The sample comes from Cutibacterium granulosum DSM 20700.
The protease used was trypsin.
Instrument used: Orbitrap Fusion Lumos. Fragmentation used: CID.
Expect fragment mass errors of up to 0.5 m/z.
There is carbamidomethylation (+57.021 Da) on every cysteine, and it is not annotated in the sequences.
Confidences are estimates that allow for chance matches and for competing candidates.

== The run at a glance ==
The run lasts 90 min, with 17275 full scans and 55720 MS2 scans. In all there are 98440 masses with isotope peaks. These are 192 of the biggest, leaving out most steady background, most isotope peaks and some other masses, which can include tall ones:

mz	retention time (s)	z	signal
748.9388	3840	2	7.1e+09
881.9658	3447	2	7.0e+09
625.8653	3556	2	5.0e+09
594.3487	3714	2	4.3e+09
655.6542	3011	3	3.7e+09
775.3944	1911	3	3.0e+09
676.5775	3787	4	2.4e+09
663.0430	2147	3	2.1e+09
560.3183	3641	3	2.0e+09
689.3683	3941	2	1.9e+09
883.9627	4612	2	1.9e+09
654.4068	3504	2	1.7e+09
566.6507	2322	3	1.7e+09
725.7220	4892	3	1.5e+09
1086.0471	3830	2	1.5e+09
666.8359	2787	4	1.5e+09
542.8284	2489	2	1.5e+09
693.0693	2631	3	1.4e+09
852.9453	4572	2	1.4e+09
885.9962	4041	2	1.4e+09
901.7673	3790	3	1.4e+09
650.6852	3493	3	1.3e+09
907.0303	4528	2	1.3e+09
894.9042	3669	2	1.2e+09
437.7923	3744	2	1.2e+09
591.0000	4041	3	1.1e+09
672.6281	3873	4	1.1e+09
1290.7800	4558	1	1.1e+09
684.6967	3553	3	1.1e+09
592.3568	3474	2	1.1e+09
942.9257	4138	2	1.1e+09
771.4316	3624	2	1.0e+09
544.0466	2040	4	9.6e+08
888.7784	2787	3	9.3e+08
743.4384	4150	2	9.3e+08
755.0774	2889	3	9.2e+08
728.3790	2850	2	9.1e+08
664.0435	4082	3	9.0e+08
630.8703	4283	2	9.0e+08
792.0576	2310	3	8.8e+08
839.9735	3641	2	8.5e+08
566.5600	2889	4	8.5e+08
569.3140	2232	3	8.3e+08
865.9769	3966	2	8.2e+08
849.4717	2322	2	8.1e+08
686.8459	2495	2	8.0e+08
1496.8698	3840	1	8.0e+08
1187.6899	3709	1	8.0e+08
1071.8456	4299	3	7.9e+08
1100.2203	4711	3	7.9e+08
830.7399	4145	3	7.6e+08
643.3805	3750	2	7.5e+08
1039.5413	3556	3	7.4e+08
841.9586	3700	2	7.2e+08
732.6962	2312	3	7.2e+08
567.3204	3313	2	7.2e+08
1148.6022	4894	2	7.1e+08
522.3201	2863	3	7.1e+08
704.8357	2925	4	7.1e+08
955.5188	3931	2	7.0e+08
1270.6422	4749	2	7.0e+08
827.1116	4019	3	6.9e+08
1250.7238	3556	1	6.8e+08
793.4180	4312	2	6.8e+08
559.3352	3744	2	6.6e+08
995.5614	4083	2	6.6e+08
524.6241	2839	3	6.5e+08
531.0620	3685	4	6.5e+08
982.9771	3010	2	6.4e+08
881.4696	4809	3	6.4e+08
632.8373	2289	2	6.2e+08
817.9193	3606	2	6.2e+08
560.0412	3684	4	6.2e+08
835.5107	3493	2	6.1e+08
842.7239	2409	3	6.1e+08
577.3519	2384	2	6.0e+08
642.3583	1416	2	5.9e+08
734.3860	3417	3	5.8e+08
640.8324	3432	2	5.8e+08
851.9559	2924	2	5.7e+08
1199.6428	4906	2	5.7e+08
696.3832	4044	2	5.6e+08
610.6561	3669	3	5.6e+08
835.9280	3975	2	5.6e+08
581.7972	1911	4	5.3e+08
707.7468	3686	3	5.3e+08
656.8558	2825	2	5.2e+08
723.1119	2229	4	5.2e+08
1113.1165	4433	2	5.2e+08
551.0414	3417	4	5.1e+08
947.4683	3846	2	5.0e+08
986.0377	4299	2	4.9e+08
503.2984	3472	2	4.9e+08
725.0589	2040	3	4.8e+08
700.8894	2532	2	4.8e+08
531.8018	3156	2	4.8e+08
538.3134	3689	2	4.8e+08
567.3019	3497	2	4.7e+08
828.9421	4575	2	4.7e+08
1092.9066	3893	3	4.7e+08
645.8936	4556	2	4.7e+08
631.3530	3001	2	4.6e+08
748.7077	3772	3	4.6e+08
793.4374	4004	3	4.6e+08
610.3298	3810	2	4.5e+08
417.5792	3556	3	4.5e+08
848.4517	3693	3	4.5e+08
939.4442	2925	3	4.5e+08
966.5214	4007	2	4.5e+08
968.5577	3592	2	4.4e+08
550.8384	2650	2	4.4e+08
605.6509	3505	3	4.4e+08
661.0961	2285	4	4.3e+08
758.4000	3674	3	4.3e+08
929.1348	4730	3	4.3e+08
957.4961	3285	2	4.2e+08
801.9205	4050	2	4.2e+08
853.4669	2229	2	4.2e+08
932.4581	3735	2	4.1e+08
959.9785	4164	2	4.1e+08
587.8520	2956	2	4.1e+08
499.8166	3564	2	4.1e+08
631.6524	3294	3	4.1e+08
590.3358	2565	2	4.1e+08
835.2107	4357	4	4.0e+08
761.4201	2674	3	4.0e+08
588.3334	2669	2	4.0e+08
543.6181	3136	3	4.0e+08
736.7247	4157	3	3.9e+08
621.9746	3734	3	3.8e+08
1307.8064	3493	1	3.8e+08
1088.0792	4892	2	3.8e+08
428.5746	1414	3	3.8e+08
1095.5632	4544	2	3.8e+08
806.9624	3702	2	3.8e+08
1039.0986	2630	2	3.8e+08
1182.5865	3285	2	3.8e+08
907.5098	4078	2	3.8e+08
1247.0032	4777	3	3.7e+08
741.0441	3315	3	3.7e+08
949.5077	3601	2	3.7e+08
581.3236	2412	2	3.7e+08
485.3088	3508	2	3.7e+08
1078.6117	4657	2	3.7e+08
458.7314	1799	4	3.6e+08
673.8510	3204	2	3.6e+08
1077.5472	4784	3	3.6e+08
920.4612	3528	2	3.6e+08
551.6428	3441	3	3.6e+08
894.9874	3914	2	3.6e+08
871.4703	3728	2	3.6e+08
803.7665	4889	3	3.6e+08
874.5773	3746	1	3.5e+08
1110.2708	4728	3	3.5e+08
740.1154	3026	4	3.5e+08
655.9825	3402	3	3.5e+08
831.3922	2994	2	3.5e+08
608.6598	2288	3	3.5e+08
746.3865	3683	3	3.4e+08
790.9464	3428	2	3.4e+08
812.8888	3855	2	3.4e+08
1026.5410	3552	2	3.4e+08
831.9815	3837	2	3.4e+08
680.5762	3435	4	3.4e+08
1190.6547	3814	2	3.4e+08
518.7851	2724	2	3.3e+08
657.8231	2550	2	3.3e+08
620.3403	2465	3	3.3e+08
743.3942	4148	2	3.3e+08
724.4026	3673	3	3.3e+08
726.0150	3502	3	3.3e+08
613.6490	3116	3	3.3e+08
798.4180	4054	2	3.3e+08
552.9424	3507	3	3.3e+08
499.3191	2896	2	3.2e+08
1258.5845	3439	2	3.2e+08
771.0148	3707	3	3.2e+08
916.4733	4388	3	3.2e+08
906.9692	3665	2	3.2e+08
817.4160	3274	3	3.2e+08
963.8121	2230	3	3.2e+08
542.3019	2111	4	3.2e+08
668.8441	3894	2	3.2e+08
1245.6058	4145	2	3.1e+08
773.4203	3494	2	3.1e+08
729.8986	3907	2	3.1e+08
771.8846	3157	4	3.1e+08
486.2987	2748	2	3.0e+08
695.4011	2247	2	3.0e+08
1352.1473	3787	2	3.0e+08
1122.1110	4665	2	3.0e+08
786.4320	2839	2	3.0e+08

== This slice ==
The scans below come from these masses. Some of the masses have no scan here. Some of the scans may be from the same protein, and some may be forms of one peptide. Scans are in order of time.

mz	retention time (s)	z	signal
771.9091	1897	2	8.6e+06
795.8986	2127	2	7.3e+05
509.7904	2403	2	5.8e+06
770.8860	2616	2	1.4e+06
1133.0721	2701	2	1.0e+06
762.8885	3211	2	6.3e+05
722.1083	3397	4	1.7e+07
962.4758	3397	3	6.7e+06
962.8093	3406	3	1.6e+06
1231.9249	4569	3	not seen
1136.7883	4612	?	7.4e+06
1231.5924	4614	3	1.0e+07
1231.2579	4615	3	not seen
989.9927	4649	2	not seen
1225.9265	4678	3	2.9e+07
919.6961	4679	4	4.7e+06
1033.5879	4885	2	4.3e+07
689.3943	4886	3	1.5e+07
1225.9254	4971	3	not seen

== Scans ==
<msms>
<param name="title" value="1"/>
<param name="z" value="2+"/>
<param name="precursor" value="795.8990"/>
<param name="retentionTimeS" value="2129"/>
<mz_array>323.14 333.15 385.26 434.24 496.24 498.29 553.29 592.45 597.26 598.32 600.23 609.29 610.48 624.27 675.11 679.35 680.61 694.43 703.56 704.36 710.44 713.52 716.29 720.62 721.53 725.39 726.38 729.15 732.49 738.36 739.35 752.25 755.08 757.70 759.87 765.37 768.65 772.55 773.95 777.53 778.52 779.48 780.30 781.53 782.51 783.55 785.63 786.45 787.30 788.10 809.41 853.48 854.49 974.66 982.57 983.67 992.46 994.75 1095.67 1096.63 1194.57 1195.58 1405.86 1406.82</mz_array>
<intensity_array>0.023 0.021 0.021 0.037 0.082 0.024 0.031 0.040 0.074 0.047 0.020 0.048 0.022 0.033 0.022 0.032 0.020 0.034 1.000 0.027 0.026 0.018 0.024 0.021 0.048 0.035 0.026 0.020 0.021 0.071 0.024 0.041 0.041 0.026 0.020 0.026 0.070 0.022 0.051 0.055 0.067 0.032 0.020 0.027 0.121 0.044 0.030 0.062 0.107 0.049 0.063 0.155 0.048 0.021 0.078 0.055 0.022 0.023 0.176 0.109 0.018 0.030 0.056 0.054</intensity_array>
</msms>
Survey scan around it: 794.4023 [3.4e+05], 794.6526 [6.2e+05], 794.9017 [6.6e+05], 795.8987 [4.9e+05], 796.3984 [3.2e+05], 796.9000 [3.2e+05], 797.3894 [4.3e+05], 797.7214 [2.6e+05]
Peaks accounted for: 323.14 is b4-NH3, 333.15 is y3, 434.24 is y4, 496.24 is b6, 592.45 is b7-NH3, 597.26 is y5, 609.29 is b7, 610.48 is b7 M+1, 703.56 is y14++, 710.44 is a8, 725.39 is y6, 738.36 is b8, 739.35 is b8 M+1, 765.37 is y7-NH3, 782.51 is y7, 783.55 is y7 M+1, 809.41 is b9, 853.48 is y8, 854.49 is y8 M+1, 982.57 is y9, 983.67 is y9 M+1, 1095.67 is y10, 1096.63 is y10 M+1, 1194.57 is y11, 1405.86 is y14, 1406.82 is y14 M+1
Best hit: GQPGGVLEAGQYTTGR
Estimated confidence: near certain
Source protein: Cobyric acid synthase (cobQ, A0A9X5R2T5)

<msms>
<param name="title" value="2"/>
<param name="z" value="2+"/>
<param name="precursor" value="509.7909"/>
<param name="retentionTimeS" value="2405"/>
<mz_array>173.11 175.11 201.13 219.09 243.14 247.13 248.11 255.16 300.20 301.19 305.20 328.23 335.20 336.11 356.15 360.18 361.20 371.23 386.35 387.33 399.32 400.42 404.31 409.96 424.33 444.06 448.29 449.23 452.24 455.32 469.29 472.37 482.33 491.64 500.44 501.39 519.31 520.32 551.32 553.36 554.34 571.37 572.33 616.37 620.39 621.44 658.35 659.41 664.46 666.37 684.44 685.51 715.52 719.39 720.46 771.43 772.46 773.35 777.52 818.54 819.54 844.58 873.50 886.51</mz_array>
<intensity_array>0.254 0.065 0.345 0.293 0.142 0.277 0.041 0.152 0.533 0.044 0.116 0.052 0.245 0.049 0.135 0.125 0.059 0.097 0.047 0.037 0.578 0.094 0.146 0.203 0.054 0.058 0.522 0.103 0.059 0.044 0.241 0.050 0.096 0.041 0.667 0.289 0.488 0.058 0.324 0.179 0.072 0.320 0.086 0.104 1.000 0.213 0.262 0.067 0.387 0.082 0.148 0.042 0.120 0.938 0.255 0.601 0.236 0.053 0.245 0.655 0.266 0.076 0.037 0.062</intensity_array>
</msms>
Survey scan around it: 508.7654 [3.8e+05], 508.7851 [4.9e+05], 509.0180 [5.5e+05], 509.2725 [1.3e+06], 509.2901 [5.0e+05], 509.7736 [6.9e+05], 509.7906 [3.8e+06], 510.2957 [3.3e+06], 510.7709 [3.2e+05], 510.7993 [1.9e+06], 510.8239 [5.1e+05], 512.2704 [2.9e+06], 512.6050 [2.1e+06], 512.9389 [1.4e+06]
Peaks accounted for: 173.11 is a2, 175.11 is y1, 201.13 is b2, 300.20 is b3, 335.20 is y2, 360.18 is y6++, 399.32 is b4, 400.42 is b4 M+1, 409.96 is y7++, 448.29 is y3, 449.23 is y3 M+1, 472.37 is a5, 482.33 is b5-H2O, 500.44 is b5, 501.39 is b5 M+1, 519.31 is y4, 520.32 is y4 M+1, 553.36 is b6-H2O, 554.34 is b6-H2O M+1, 571.37 is b6, 572.33 is b6 M+1, 620.39 is y5, 621.44 is y5 M+1, 666.37 is b7-H2O, 684.44 is b7, 685.51 is b7 M+1, 719.39 is y6, 720.46 is y6 M+1, 818.54 is y7, 819.54 is y7 M+1, 844.58 is b8
Best hit: SLVVTALCR
Estimated confidence: near certain
Source protein: Cobyric acid synthase (cobQ, A0A9X5R2T5)

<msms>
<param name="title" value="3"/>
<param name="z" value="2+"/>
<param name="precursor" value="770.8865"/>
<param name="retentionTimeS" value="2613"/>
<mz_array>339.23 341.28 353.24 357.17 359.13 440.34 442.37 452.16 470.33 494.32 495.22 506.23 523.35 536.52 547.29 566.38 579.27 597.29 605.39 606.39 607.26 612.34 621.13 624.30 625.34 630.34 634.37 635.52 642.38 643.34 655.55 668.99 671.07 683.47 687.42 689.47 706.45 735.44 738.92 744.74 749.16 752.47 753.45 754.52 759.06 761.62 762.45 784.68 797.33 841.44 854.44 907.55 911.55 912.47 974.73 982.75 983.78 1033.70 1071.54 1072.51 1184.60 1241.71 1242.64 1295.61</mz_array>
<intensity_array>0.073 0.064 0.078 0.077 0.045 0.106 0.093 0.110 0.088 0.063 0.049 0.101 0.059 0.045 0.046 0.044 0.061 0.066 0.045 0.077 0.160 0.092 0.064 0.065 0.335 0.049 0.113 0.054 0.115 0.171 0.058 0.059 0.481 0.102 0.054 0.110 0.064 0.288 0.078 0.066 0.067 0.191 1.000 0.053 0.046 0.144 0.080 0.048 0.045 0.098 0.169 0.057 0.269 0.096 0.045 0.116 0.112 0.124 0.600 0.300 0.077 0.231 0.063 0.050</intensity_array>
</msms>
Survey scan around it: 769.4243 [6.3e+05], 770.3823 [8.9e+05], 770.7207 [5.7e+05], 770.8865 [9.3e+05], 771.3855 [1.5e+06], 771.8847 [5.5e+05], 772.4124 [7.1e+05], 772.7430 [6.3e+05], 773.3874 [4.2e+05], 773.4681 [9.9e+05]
Peaks accounted for: 339.23 is b4-H2O, 341.28 is y3-H2O, 357.17 is b4, 442.37 is a5, 470.33 is b5, 506.23 is y4, 612.34 is b6-H2O, 630.34 is b6, 634.37 is y5, 635.52 is y5 M+1, 671.07 is y12++, 687.42 is b7, 797.33 is y6, 854.44 is y7, 907.55 is b9, 911.55 is y8, 912.47 is y8 M+1, 1071.54 is y9, 1072.51 is y9 M+1, 1184.60 is y10, 1241.71 is y11, 1242.64 is y11 M+1, 1295.61 is b12
Best hit: TVVGICGGYQM(ox)LAR
Estimated confidence: near certain
Source protein: Cobyric acid synthase (cobQ, A0A9X5R2T5)

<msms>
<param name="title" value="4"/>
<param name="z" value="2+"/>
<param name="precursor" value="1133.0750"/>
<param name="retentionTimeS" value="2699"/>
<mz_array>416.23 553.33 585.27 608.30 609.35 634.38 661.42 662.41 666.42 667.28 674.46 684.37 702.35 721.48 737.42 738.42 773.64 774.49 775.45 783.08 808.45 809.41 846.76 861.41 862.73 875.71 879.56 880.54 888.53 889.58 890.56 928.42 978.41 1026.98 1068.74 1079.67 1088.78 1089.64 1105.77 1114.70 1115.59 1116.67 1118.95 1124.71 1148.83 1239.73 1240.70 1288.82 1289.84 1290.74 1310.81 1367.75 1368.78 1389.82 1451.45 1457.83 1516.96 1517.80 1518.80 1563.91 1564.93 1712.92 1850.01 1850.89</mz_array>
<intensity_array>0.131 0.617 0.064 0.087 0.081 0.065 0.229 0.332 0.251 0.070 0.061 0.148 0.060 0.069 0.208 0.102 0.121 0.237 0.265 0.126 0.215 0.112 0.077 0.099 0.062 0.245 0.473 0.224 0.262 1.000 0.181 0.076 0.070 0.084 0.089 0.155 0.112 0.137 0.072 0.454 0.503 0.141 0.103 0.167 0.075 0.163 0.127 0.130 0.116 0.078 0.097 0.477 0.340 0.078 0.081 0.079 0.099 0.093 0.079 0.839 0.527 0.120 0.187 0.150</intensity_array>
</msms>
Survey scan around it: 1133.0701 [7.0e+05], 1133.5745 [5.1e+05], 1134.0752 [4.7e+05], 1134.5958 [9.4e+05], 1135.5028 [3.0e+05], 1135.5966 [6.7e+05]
Peaks accounted for: nothing assigned
Best hit: no confident match

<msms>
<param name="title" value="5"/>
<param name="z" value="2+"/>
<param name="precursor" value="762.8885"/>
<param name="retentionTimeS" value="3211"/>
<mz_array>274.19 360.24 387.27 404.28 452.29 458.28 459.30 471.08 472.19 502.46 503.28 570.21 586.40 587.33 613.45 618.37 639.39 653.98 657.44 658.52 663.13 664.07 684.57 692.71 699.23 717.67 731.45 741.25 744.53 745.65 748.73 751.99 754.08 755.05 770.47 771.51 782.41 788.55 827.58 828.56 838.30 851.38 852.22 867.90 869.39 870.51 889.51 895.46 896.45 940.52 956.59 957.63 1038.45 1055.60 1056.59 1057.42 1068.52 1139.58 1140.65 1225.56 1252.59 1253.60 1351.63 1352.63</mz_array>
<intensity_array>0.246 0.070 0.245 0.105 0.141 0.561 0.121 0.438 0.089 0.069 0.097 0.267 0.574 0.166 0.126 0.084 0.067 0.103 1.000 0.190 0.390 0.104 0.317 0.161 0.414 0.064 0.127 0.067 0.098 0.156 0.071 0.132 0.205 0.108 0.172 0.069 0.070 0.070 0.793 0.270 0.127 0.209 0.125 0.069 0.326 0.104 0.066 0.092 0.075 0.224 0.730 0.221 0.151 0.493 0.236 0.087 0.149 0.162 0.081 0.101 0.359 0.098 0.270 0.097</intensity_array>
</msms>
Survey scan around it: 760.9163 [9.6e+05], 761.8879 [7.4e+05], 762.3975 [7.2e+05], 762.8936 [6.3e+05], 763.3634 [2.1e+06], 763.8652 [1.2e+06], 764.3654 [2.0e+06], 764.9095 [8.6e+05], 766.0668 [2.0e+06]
Compared with scan 3, this peptide measures about 16.00 Da lighter. Shifted by that mass: scan 3's y5 to 618.37, y7 to 838.30, y8 to 895.46, y9 to 1055.60, y11 to 1225.56.
Peaks accounted for: 452.29 is b5-H2O, 613.45 is y11++, 618.37 is y5, 663.13 is y12++, 744.53 is b8, 754.08 is prec-H2O++, 838.30 is y7, 889.51 is b9-H2O, 895.46 is y8, 1038.45 is y9-NH3, 1055.60 is y9, 1056.59 is y9 M+1, 1225.56 is y11
Best hit: TVVGICGGYQMLAR
Estimated confidence: very likely
Source protein: Cobyric acid synthase (cobQ, A0A9X5R2T5)

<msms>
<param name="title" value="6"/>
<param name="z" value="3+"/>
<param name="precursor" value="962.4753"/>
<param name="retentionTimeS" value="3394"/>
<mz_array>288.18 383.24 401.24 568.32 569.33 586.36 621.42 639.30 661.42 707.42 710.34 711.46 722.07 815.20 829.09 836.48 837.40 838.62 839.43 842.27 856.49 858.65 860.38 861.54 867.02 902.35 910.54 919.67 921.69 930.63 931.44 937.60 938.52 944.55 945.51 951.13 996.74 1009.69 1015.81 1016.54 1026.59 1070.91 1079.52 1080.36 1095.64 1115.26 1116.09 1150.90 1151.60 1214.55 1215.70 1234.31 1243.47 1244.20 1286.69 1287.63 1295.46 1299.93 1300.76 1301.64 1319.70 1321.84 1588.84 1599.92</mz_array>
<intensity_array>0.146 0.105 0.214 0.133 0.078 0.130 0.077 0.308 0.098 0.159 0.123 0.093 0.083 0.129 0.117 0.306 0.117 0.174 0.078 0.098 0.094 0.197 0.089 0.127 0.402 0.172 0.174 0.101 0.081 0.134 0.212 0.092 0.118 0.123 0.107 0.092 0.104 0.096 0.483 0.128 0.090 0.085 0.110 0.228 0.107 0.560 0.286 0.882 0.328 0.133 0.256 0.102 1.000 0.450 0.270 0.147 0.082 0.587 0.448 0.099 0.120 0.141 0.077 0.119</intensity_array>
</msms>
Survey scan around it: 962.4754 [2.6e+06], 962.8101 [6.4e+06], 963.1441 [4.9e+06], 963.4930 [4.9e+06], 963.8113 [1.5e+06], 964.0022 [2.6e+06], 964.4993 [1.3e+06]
Peaks accounted for: 288.18 is b2, 383.24 is b3-H2O, 401.24 is b3, 568.32 is b5-H2O, 586.36 is b5, 639.30 is b6-H2O, 707.42 is y6, 710.34 is b7-H2O, 722.07 is y12++, 815.20 is y13++, 836.48 is y7, 837.40 is y7 M+1, 856.49 is b8, 858.65 is y14++, 867.02 is y24+++, 902.35 is y15++, 921.69 is y16-H2O++, 930.63 is y16++, 937.60 is b9-H2O, 938.52 is b9-NH3, 1015.81 is y18++, 1016.54 is b19-H2O++, 1026.59 is b10, 1079.52 is y19++, 1115.26 is y20++, 1150.90 is y21++, 1214.55 is y22++, 1234.31 is y23-H2O++, 1243.47 is y23++, 1286.69 is y11, 1287.63 is y11 M+1, 1299.93 is y24++, 1599.92 is b15
Best hit: TWLGQAAQVAGSSWRPHTDELGYQAR
Estimated confidence: near certain
Source protein: Cobyric acid synthase (cobQ, A0A9X5R2T5)

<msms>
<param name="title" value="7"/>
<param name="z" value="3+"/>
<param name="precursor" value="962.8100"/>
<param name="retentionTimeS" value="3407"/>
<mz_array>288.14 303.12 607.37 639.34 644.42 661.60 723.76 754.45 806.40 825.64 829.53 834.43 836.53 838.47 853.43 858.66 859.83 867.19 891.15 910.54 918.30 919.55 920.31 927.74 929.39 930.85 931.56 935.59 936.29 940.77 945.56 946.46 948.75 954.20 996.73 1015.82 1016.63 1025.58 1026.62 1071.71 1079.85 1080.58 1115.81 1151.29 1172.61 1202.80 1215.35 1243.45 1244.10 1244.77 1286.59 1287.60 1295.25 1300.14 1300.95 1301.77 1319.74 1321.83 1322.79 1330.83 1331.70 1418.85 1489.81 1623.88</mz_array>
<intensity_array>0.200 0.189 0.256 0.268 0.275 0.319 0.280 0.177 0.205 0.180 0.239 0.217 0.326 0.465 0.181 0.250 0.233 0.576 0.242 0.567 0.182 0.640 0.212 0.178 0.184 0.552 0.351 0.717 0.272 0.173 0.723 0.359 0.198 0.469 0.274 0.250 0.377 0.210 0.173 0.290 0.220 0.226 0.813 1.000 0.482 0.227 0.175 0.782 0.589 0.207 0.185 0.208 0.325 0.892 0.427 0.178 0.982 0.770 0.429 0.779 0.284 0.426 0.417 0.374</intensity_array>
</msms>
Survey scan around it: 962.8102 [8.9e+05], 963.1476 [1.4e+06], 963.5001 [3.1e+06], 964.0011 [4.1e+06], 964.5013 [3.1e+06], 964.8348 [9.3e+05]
Relative to scan 6, the neutral mass is about 1.00 Da heavier. The peaks in common include scan 6's b2, y16++, y18++, y19++, y21++, y23++, y24++ and y24+++.
Peaks accounted for: 288.14 is b2, 639.34 is b6-H2O, 644.42 is y11++, 806.40 is y13-H2O++, 829.53 is y23+++, 838.47 is b8-H2O or b23+++, 867.19 is y24+++, 929.39 is y25+++, 930.85 is y16++, 1015.82 is y18++, 1025.58 is b19++, 1079.85 is y19++, 1115.81 is y20++, 1151.29 is y21++, 1215.35 is y22++, 1243.45 is y23++, 1287.60 is y11, 1300.14 is y24++
Best hit: TWLGQAAQVAGSSWRPHTDELGYQ(deam)AR
Estimated confidence: toss-up
Runners-up: TWLGQAAQVAGSSWR(cit)PHTDELGYQAR (long shot)
These differ only in where the modification sits.
Source protein: Cobyric acid synthase (cobQ, A0A9X5R2T5), if the peptide is right

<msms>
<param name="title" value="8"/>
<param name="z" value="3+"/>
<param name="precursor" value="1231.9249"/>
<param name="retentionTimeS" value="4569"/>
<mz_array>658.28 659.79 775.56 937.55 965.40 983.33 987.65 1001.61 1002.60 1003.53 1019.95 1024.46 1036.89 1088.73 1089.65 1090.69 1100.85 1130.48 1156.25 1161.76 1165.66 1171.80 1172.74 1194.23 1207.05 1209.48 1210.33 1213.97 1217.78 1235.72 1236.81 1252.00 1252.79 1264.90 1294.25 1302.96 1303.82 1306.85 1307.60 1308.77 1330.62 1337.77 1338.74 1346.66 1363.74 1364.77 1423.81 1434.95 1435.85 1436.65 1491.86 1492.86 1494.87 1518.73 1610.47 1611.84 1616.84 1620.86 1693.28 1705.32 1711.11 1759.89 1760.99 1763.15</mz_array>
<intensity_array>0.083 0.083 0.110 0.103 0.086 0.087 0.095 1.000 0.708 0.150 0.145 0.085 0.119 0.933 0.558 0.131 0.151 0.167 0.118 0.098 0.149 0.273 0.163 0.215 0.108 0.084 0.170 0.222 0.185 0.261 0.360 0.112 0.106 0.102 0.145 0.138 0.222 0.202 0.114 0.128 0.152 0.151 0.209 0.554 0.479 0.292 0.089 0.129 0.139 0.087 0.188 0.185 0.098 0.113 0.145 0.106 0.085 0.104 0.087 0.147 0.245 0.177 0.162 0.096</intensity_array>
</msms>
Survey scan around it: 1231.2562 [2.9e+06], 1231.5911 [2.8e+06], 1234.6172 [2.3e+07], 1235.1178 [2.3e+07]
Peaks accounted for: 775.56 is y7, 1001.61 is y9, 1088.73 is y10, 1089.65 is y10 M+1, 1165.66 is b24++, 1194.23 is b25++, 1235.72 is y11, 1294.25 is b27-H2O++, 1306.85 is y12, 1337.77 is b28-H2O++, 1346.66 is b28++, 1363.74 is y13, 1364.77 is y13 M+1, 1434.95 is y14, 1435.85 is y14 M+1, 1491.86 is y15, 1492.86 is y15 M+1, 1759.89 is b36++
Best hit: DDFFPQ(deam)ADMIAGHSVGEIAAGAGAGAFSPEAAM(ox)VLVR isolated at M+1
Estimated confidence: toss-up
Runners-up: DDFFPQADMIAGHSVGEIAAGAGAGAFSPEAAM(ox)VLVR isolated at M+2 (long shot)
Deamidation and a 13C precursor both add about 1 Da.
Source protein: [acyl-carrier-protein] S-malonyltransferase (L860_07730, A0A9X5LT60)

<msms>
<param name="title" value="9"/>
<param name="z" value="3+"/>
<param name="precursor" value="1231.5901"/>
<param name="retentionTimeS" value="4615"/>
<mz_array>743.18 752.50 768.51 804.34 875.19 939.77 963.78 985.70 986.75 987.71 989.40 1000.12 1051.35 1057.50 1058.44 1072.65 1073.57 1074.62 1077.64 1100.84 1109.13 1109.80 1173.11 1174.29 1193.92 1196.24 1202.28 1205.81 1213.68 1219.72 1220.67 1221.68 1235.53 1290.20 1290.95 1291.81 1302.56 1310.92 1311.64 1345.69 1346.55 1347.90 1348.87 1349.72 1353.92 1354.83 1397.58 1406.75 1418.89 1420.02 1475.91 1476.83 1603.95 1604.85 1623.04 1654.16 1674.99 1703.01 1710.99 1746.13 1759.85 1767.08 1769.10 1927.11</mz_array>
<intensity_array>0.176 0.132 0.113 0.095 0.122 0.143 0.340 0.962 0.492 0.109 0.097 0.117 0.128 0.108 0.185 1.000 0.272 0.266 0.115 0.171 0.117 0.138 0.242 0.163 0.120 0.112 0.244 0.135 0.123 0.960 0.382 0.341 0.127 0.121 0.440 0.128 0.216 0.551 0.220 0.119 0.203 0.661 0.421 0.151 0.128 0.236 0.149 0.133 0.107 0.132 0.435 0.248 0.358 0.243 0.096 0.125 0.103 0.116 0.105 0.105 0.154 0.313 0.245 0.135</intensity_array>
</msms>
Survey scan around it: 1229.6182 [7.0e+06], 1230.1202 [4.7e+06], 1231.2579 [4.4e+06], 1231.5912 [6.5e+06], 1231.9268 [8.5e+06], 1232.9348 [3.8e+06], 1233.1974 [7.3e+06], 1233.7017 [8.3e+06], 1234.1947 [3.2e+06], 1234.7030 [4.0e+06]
Peaks accounted for: 985.70 is y9, 986.75 is y9 M+1, 1072.65 is y10 or y23++, 1109.13 is b22++, 1173.11 is b24++, 1219.72 is y11, 1220.67 is y11 M+1, 1290.95 is y12, 1291.81 is y12 M+1, 1310.92 is b27++, 1347.90 is y13, 1348.87 is y13 M+1, 1418.89 is y14, 1475.91 is y15, 1476.83 is y15 M+1, 1603.95 is y17, 1604.85 is y17 M+1, 1674.99 is y18, 1746.13 is y19
Best hit: DDFFPQADM(ox)IAGHSVGEIAAGAGAGAFSPEAAMVLVR isolated at M+1
Estimated confidence: likely
Source protein: [acyl-carrier-protein] S-malonyltransferase (L860_07730, A0A9X5LT60), if the peptide is right

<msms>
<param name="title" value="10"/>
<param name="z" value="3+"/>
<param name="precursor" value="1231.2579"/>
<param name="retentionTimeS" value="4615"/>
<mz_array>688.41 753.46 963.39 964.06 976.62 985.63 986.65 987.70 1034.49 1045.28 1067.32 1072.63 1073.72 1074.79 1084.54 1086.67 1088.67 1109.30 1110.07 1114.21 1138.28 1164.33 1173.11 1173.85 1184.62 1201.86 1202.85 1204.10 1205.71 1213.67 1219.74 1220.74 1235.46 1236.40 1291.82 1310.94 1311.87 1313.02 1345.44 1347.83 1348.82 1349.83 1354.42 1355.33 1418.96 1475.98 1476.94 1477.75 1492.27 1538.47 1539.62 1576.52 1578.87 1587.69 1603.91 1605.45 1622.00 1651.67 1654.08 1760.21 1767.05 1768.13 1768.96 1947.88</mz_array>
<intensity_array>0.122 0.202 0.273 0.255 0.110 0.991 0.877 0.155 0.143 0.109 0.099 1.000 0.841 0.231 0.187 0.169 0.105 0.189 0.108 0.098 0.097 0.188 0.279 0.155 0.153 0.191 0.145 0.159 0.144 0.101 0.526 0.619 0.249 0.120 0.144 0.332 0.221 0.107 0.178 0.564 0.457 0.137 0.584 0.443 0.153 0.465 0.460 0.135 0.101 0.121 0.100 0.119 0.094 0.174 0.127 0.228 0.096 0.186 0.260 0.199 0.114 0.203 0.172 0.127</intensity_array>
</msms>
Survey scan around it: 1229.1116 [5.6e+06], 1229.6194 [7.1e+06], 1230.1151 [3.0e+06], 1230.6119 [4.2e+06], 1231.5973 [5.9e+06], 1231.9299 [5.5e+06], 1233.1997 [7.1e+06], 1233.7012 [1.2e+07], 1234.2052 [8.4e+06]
Peaks accounted for: 688.41 is y6, 985.63 is y9, 1045.28 is b20++, 1072.63 is y10, 1109.30 is b22++, 1164.33 is b24-H2O++, 1173.11 is b24++, 1184.62 is y25++, 1201.86 is b25++, 1219.74 is y11, 1310.94 is b27++, 1347.83 is y13, 1348.82 is y13 M+1, 1354.42 is b28++, 1418.96 is y14, 1475.98 is y15, 1476.94 is y15 M+1, 1538.47 is b32++, 1603.91 is y17
Best hit: DDFFPQADM(ox)IAGHSVGEIAAGAGAGAFSPEAAMVLVR
Estimated confidence: very likely
Source protein: [acyl-carrier-protein] S-malonyltransferase (L860_07730, A0A9X5LT60)

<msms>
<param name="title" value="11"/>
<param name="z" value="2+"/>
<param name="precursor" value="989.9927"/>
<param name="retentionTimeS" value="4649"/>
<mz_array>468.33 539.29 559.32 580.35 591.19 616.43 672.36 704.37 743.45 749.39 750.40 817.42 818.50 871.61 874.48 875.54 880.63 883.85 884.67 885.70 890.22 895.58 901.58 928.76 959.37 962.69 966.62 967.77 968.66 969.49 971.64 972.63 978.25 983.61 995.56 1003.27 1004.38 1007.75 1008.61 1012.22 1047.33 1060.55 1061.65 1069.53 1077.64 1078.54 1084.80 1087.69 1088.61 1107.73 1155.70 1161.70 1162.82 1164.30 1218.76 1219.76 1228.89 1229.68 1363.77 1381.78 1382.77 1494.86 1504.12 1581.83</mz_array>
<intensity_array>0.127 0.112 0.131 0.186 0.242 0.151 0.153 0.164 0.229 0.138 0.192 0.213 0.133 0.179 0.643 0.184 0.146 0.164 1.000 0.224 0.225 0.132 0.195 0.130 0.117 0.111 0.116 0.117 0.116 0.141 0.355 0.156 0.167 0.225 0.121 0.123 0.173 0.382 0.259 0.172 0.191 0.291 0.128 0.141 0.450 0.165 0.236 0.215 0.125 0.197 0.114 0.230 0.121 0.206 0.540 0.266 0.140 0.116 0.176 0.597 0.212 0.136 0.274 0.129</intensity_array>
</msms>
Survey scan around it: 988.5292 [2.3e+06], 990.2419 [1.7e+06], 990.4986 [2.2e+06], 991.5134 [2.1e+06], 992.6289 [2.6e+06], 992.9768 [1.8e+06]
Peaks accounted for: 580.35 is b7-H2O, 591.19 is y5, 704.37 is y6, 743.45 is b8-H2O, 817.42 is y7, 874.48 is y8, 875.54 is y8 M+1, 901.58 is b10-H2O, 1060.55 is y9, 1061.65 is y9 M+1, 1087.69 is b11-H2O, 1088.61 is b11-H2O M+1, 1161.70 is y10, 1218.76 is y11, 1219.76 is y11 M+1, 1381.78 is y12, 1382.77 is y12 M+1, 1494.86 is y13, 1581.83 is y14
Best hit: GGVLASIYGTWGLLDDADR
Estimated confidence: very likely
Source protein: Cobyric acid synthase (cobQ, A0A9X5R2T5)

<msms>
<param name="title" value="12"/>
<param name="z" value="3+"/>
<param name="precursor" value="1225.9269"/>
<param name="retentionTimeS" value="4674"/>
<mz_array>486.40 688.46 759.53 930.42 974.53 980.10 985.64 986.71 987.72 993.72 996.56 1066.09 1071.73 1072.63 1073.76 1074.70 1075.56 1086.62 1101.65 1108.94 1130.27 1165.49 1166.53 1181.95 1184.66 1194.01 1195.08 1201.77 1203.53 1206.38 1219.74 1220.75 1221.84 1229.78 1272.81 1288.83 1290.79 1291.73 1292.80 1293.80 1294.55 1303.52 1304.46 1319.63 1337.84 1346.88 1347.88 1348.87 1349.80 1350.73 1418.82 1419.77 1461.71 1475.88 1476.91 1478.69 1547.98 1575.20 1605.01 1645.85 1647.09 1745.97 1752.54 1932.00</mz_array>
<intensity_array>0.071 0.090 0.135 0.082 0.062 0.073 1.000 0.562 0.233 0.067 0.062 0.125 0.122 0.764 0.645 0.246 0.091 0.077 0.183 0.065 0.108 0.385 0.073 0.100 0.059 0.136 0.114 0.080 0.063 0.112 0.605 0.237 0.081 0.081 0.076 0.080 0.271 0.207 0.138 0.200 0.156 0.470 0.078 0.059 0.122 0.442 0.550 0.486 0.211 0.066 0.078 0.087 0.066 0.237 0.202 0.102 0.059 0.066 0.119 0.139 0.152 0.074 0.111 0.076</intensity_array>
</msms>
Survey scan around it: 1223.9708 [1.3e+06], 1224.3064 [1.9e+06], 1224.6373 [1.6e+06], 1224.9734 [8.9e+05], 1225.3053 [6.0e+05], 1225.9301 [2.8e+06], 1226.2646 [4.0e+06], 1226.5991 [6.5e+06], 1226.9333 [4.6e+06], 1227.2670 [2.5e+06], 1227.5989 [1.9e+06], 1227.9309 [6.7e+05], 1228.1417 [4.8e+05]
Compared with scan 10, this peptide measures about 15.99 Da lighter. Shared peaks include scan 10's y6, y9, y10, y11, y13, y14 and y15. Shifted by that mass, divided by the ion's charge: that scan's b24++ to 1165.49, b25++ to 1194.01.
Peaks accounted for: 486.40 is y4, 688.46 is y6, 759.53 is y7, 930.42 is y20++, 985.64 is y9, 986.71 is y9 M+1, 1072.63 is y10, 1073.76 is y10 M+1, 1165.49 is b24++, 1194.01 is b25++, 1201.77 is y11-H2O, 1219.74 is y11, 1220.75 is y11 M+1, 1272.81 is y12-H2O, 1290.79 is y12, 1291.73 is y12 M+1, 1293.80 is b27-H2O++, 1347.88 is y13, 1348.87 is y13 M+1, 1418.82 is y14, 1475.88 is y15, 1476.91 is y15 M+1, 1745.97 is y19
Best hit: DDFFPQADMIAGHSVGEIAAGAGAGAFSPEAAMVLVR
Estimated confidence: very likely
Source protein: [acyl-carrier-protein] S-malonyltransferase (L860_07730, A0A9X5LT60)

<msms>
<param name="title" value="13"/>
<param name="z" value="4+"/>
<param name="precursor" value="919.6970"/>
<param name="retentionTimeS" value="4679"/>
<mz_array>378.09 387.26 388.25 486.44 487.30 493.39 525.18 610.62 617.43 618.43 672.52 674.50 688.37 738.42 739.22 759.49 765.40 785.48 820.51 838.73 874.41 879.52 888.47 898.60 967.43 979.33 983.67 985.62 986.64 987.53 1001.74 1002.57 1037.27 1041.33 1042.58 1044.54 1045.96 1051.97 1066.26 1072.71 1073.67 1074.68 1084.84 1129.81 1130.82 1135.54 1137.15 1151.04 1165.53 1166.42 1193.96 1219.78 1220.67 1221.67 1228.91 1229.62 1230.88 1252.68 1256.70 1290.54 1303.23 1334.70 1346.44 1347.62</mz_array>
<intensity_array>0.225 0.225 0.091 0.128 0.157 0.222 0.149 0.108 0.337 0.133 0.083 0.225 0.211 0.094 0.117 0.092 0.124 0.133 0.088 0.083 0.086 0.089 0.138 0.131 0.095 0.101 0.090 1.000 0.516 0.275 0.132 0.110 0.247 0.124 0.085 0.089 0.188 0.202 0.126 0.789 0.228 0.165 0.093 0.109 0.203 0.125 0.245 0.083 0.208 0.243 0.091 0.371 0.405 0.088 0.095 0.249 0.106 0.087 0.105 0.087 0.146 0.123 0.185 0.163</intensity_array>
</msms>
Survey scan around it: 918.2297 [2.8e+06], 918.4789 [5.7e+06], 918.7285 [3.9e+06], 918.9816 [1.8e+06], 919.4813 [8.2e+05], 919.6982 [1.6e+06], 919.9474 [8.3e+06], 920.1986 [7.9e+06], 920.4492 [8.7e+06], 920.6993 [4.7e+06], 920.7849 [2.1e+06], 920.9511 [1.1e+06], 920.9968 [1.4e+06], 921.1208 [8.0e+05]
The same neutral mass as scan 12, in a different charge state and at about the same time. Shared peaks include that scan's b24++, y4, y6, y7, y9 and y11.
Peaks accounted for: 378.09 is b3, 387.26 is y3, 486.44 is y4, 493.39 is y9++, 525.18 is b4, 617.43 is y5, 618.43 is y5 M+1, 674.50 is y13++, 688.37 is y6, 759.49 is y7, 888.47 is y8, 985.62 is y9, 986.64 is y9 M+1, 1001.74 is b19++, 1037.27 is b20++, 1072.71 is y10 or y23++, 1129.81 is b23++, 1165.53 is b24++, 1219.78 is y11, 1290.54 is y12 or b12-H2O, 1346.44 is b28++
Best hit: DDFFPQADMIAGHSVGEIAAGAGAGAFSPEAAMVLVR
Estimated confidence: very likely
Source protein: [acyl-carrier-protein] S-malonyltransferase (L860_07730, A0A9X5LT60)

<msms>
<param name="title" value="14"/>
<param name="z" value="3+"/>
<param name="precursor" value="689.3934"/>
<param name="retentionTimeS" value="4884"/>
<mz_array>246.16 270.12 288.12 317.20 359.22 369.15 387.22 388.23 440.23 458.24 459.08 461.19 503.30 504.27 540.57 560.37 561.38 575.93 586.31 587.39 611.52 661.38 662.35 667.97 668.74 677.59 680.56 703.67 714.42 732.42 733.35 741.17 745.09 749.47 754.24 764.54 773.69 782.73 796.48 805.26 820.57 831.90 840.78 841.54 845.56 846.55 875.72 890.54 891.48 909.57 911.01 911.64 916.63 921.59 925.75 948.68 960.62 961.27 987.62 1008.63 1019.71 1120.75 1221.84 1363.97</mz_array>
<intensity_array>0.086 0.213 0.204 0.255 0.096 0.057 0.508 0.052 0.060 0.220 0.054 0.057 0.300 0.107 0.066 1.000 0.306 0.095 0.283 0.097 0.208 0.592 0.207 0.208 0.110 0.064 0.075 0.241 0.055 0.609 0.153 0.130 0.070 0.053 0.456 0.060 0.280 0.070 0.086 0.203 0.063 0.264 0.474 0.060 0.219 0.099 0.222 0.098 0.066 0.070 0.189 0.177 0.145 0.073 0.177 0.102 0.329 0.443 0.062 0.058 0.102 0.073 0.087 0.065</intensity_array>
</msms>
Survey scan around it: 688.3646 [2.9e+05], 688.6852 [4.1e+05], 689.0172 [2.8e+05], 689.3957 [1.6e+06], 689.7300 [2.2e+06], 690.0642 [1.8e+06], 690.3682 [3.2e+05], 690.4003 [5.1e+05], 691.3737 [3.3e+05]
Peaks accounted for: 246.16 is y2, 270.12 is b3-H2O, 288.12 is b3, 317.20 is y3, 359.22 is a4, 369.15 is b4-H2O, 387.22 is b4, 388.23 is b4 M+1, 440.23 is b5-H2O, 458.24 is b5, 459.08 is b5 M+1, 503.30 is y4, 504.27 is y4 M+1, 540.57 is b11++, 560.37 is y5, 561.38 is y5 M+1, 575.93 is b12++, 586.31 is b6, 587.39 is b6 M+1, 611.52 is b13++, 661.38 is y6, 662.35 is y6 M+1, 667.97 is b14++, 703.67 is b15++, 714.42 is y7-H2O, 732.42 is y7, 733.35 is y7 M+1, 741.17 is y15++, 745.09 is b16-H2O++, 754.24 is b16++, 773.69 is b17-H2O++, 782.73 is b17++, 796.48 is b8, 805.26 is y16++, 840.78 is y17++, 845.56 is y8, 846.55 is y8 M+1, 875.72 is b18++, 909.57 is b9, 911.01 is b19++, 916.63 is y9, 925.75 is y19++, 960.62 is b20++, 987.62 is y10, 1008.63 is b10, 1221.84 is b13
Best hit: DTAVAQPLLVAAALATGWAVK
Estimated confidence: near certain
Source protein: [acyl-carrier-protein] S-malonyltransferase (L860_07730, A0A9X5LT60)

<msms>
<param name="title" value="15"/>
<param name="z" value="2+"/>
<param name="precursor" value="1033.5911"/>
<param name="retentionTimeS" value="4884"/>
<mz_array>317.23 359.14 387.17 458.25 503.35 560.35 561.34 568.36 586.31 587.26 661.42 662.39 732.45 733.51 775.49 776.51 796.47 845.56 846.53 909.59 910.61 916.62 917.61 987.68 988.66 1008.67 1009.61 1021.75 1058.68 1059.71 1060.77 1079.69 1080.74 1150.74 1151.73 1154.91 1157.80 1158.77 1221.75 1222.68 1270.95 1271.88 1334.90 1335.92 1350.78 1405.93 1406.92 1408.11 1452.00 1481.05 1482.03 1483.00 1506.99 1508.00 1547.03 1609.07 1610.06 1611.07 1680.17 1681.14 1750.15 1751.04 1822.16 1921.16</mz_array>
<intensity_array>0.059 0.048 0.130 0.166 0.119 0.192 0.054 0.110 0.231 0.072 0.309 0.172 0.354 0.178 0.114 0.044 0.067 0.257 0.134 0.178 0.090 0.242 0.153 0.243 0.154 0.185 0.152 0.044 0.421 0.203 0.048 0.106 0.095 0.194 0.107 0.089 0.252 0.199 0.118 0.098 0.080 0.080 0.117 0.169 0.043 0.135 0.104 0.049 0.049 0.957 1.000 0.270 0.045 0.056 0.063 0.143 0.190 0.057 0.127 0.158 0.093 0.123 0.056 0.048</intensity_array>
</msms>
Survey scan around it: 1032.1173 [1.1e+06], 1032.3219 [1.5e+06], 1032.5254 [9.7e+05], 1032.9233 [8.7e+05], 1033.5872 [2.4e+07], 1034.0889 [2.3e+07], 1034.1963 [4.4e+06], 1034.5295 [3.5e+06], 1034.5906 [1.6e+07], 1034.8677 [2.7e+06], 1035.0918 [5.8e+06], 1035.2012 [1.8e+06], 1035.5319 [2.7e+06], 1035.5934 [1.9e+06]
The same neutral mass as scan 14, in a different charge state and at about the same time. Shared peaks include that scan's y3, y4, y5, y6, y7, y8, y9 and y10.
Peaks accounted for: 317.23 is y3, 359.14 is a4, 387.17 is b4, 458.25 is b5, 503.35 is y4, 560.35 is y5, 561.34 is y5 M+1, 568.36 is b6-H2O, 586.31 is b6, 587.26 is b6 M+1, 661.42 is y6, 662.39 is y6 M+1, 732.45 is y7, 733.51 is y7 M+1, 796.47 is b8, 845.56 is y8, 846.53 is y8 M+1, 909.59 is b9, 910.61 is b9 M+1, 916.62 is y9, 917.61 is y9 M+1, 987.68 is y10, 988.66 is y10 M+1, 1008.67 is b10, 1058.68 is y11, 1059.71 is y11 M+1, 1079.69 is b11, 1150.74 is b12, 1151.73 is b12 M+1, 1157.80 is y12, 1158.77 is y12 M+1, 1221.75 is b13, 1222.68 is b13 M+1, 1270.95 is y13, 1271.88 is y13 M+1, 1334.90 is b14, 1405.93 is b15, 1406.92 is b15 M+1, 1481.05 is y15, 1482.03 is y15 M+1, 1506.99 is b16, 1547.03 is b17-NH3, 1609.07 is y16, 1680.17 is y17, 1681.14 is y17 M+1, 1750.15 is b18, 1751.04 is b18 M+1
Best hit: DTAVAQPLLVAAALATGWAVK
Estimated confidence: near certain
Source protein: [acyl-carrier-protein] S-malonyltransferase (L860_07730, A0A9X5LT60)

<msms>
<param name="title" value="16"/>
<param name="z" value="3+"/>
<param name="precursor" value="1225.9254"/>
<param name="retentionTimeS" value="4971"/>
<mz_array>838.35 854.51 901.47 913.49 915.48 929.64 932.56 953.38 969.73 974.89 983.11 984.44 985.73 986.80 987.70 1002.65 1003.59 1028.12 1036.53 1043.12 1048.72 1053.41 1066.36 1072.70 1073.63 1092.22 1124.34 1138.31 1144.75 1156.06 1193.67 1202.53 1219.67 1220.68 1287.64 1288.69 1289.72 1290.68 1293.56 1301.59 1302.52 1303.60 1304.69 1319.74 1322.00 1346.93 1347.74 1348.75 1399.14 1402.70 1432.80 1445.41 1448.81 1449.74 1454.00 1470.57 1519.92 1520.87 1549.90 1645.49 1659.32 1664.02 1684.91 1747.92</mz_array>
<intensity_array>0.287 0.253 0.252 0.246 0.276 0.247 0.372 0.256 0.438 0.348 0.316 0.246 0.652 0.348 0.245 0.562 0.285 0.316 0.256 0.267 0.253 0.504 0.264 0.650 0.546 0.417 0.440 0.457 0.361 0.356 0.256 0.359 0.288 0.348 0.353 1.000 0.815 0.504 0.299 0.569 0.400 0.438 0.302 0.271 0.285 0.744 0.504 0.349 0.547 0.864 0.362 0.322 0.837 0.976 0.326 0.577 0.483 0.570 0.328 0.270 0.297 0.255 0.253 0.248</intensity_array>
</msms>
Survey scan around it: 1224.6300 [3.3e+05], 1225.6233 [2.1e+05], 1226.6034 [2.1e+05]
Same precursor as scan 12, but 5 min later. Shared peaks include scan 12's b25++, y9 and y11.
Peaks accounted for: 838.35 is y18++, 985.73 is y9, 986.80 is y9 M+1, 1072.70 is y10 or y23++, 1193.67 is b25++, 1219.67 is y11, 1293.56 is b27-H2O++, 1645.49 is b34++
Best hit: DDFFPQADMIAGHSVGEIAAGAGAGAFSPEAAMVLVR
Estimated confidence: very likely
Source protein: [acyl-carrier-protein] S-malonyltransferase (L860_07730, A0A9X5LT60)

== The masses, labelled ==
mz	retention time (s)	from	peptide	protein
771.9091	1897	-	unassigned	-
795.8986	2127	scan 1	GQPGGVLEAGQYTTGR	cobQ
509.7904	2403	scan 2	SLVVTALCR	cobQ
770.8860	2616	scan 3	TVVGICGGYQM(ox)LAR	cobQ
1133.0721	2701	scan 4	unassigned	-
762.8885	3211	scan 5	TVVGICGGYQMLAR	cobQ
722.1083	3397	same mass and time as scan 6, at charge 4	TWLGQAAQVAGSSWRPHTDELGYQAR	cobQ
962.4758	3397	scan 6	TWLGQAAQVAGSSWRPHTDELGYQAR	cobQ
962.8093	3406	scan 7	TWLGQAAQVAGSSWRPHTDELGYQ(deam)AR (uncertain)	cobQ, if the peptide is right
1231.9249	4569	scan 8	DDFFPQ(deam)ADMIAGHSVGEIAAGAGAGAFSPEAAM(ox)VLVR isolated at M+1 (uncertain)	[acyl-carrier-protein] S-malonyltransferase (A0A9X5LT60)
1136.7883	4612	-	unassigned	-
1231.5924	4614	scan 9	DDFFPQADM(ox)IAGHSVGEIAAGAGAGAFSPEAAMVLVR isolated at M+1 (uncertain)	[acyl-carrier-protein] S-malonyltransferase (A0A9X5LT60), if the peptide is right
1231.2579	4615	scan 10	DDFFPQADM(ox)IAGHSVGEIAAGAGAGAFSPEAAMVLVR	[acyl-carrier-protein] S-malonyltransferase (A0A9X5LT60)
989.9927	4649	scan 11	GGVLASIYGTWGLLDDADR	cobQ
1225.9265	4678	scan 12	DDFFPQADMIAGHSVGEIAAGAGAGAFSPEAAMVLVR	[acyl-carrier-protein] S-malonyltransferase (A0A9X5LT60)
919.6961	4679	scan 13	DDFFPQADMIAGHSVGEIAAGAGAGAFSPEAAMVLVR	[acyl-carrier-protein] S-malonyltransferase (A0A9X5LT60)
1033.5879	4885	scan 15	DTAVAQPLLVAAALATGWAVK	[acyl-carrier-protein] S-malonyltransferase (A0A9X5LT60)
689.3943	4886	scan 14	DTAVAQPLLVAAALATGWAVK	[acyl-carrier-protein] S-malonyltransferase (A0A9X5LT60)
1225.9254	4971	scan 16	DDFFPQADMIAGHSVGEIAAGAGAGAFSPEAAMVLVR	[acyl-carrier-protein] S-malonyltransferase (A0A9X5LT60)

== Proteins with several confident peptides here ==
- Scans 1, 2, 3, 5, 6 and 11: 5 peptides of Cobyric acid synthase (cobQ, A0A9X5R2T5). These scans cover residues 16-24, 92-107, 168-186, 329-342 and 433-458 of its 484 residues. Scan 7 may belong here too.
- Scans 8, 10, 12, 13, 14, 15 and 16: 2 peptides of [acyl-carrier-protein] S-malonyltransferase (L860_07730, A0A9X5LT60). These scans cover residues 35-92 of its 293 residues. Scan 9 may belong here too.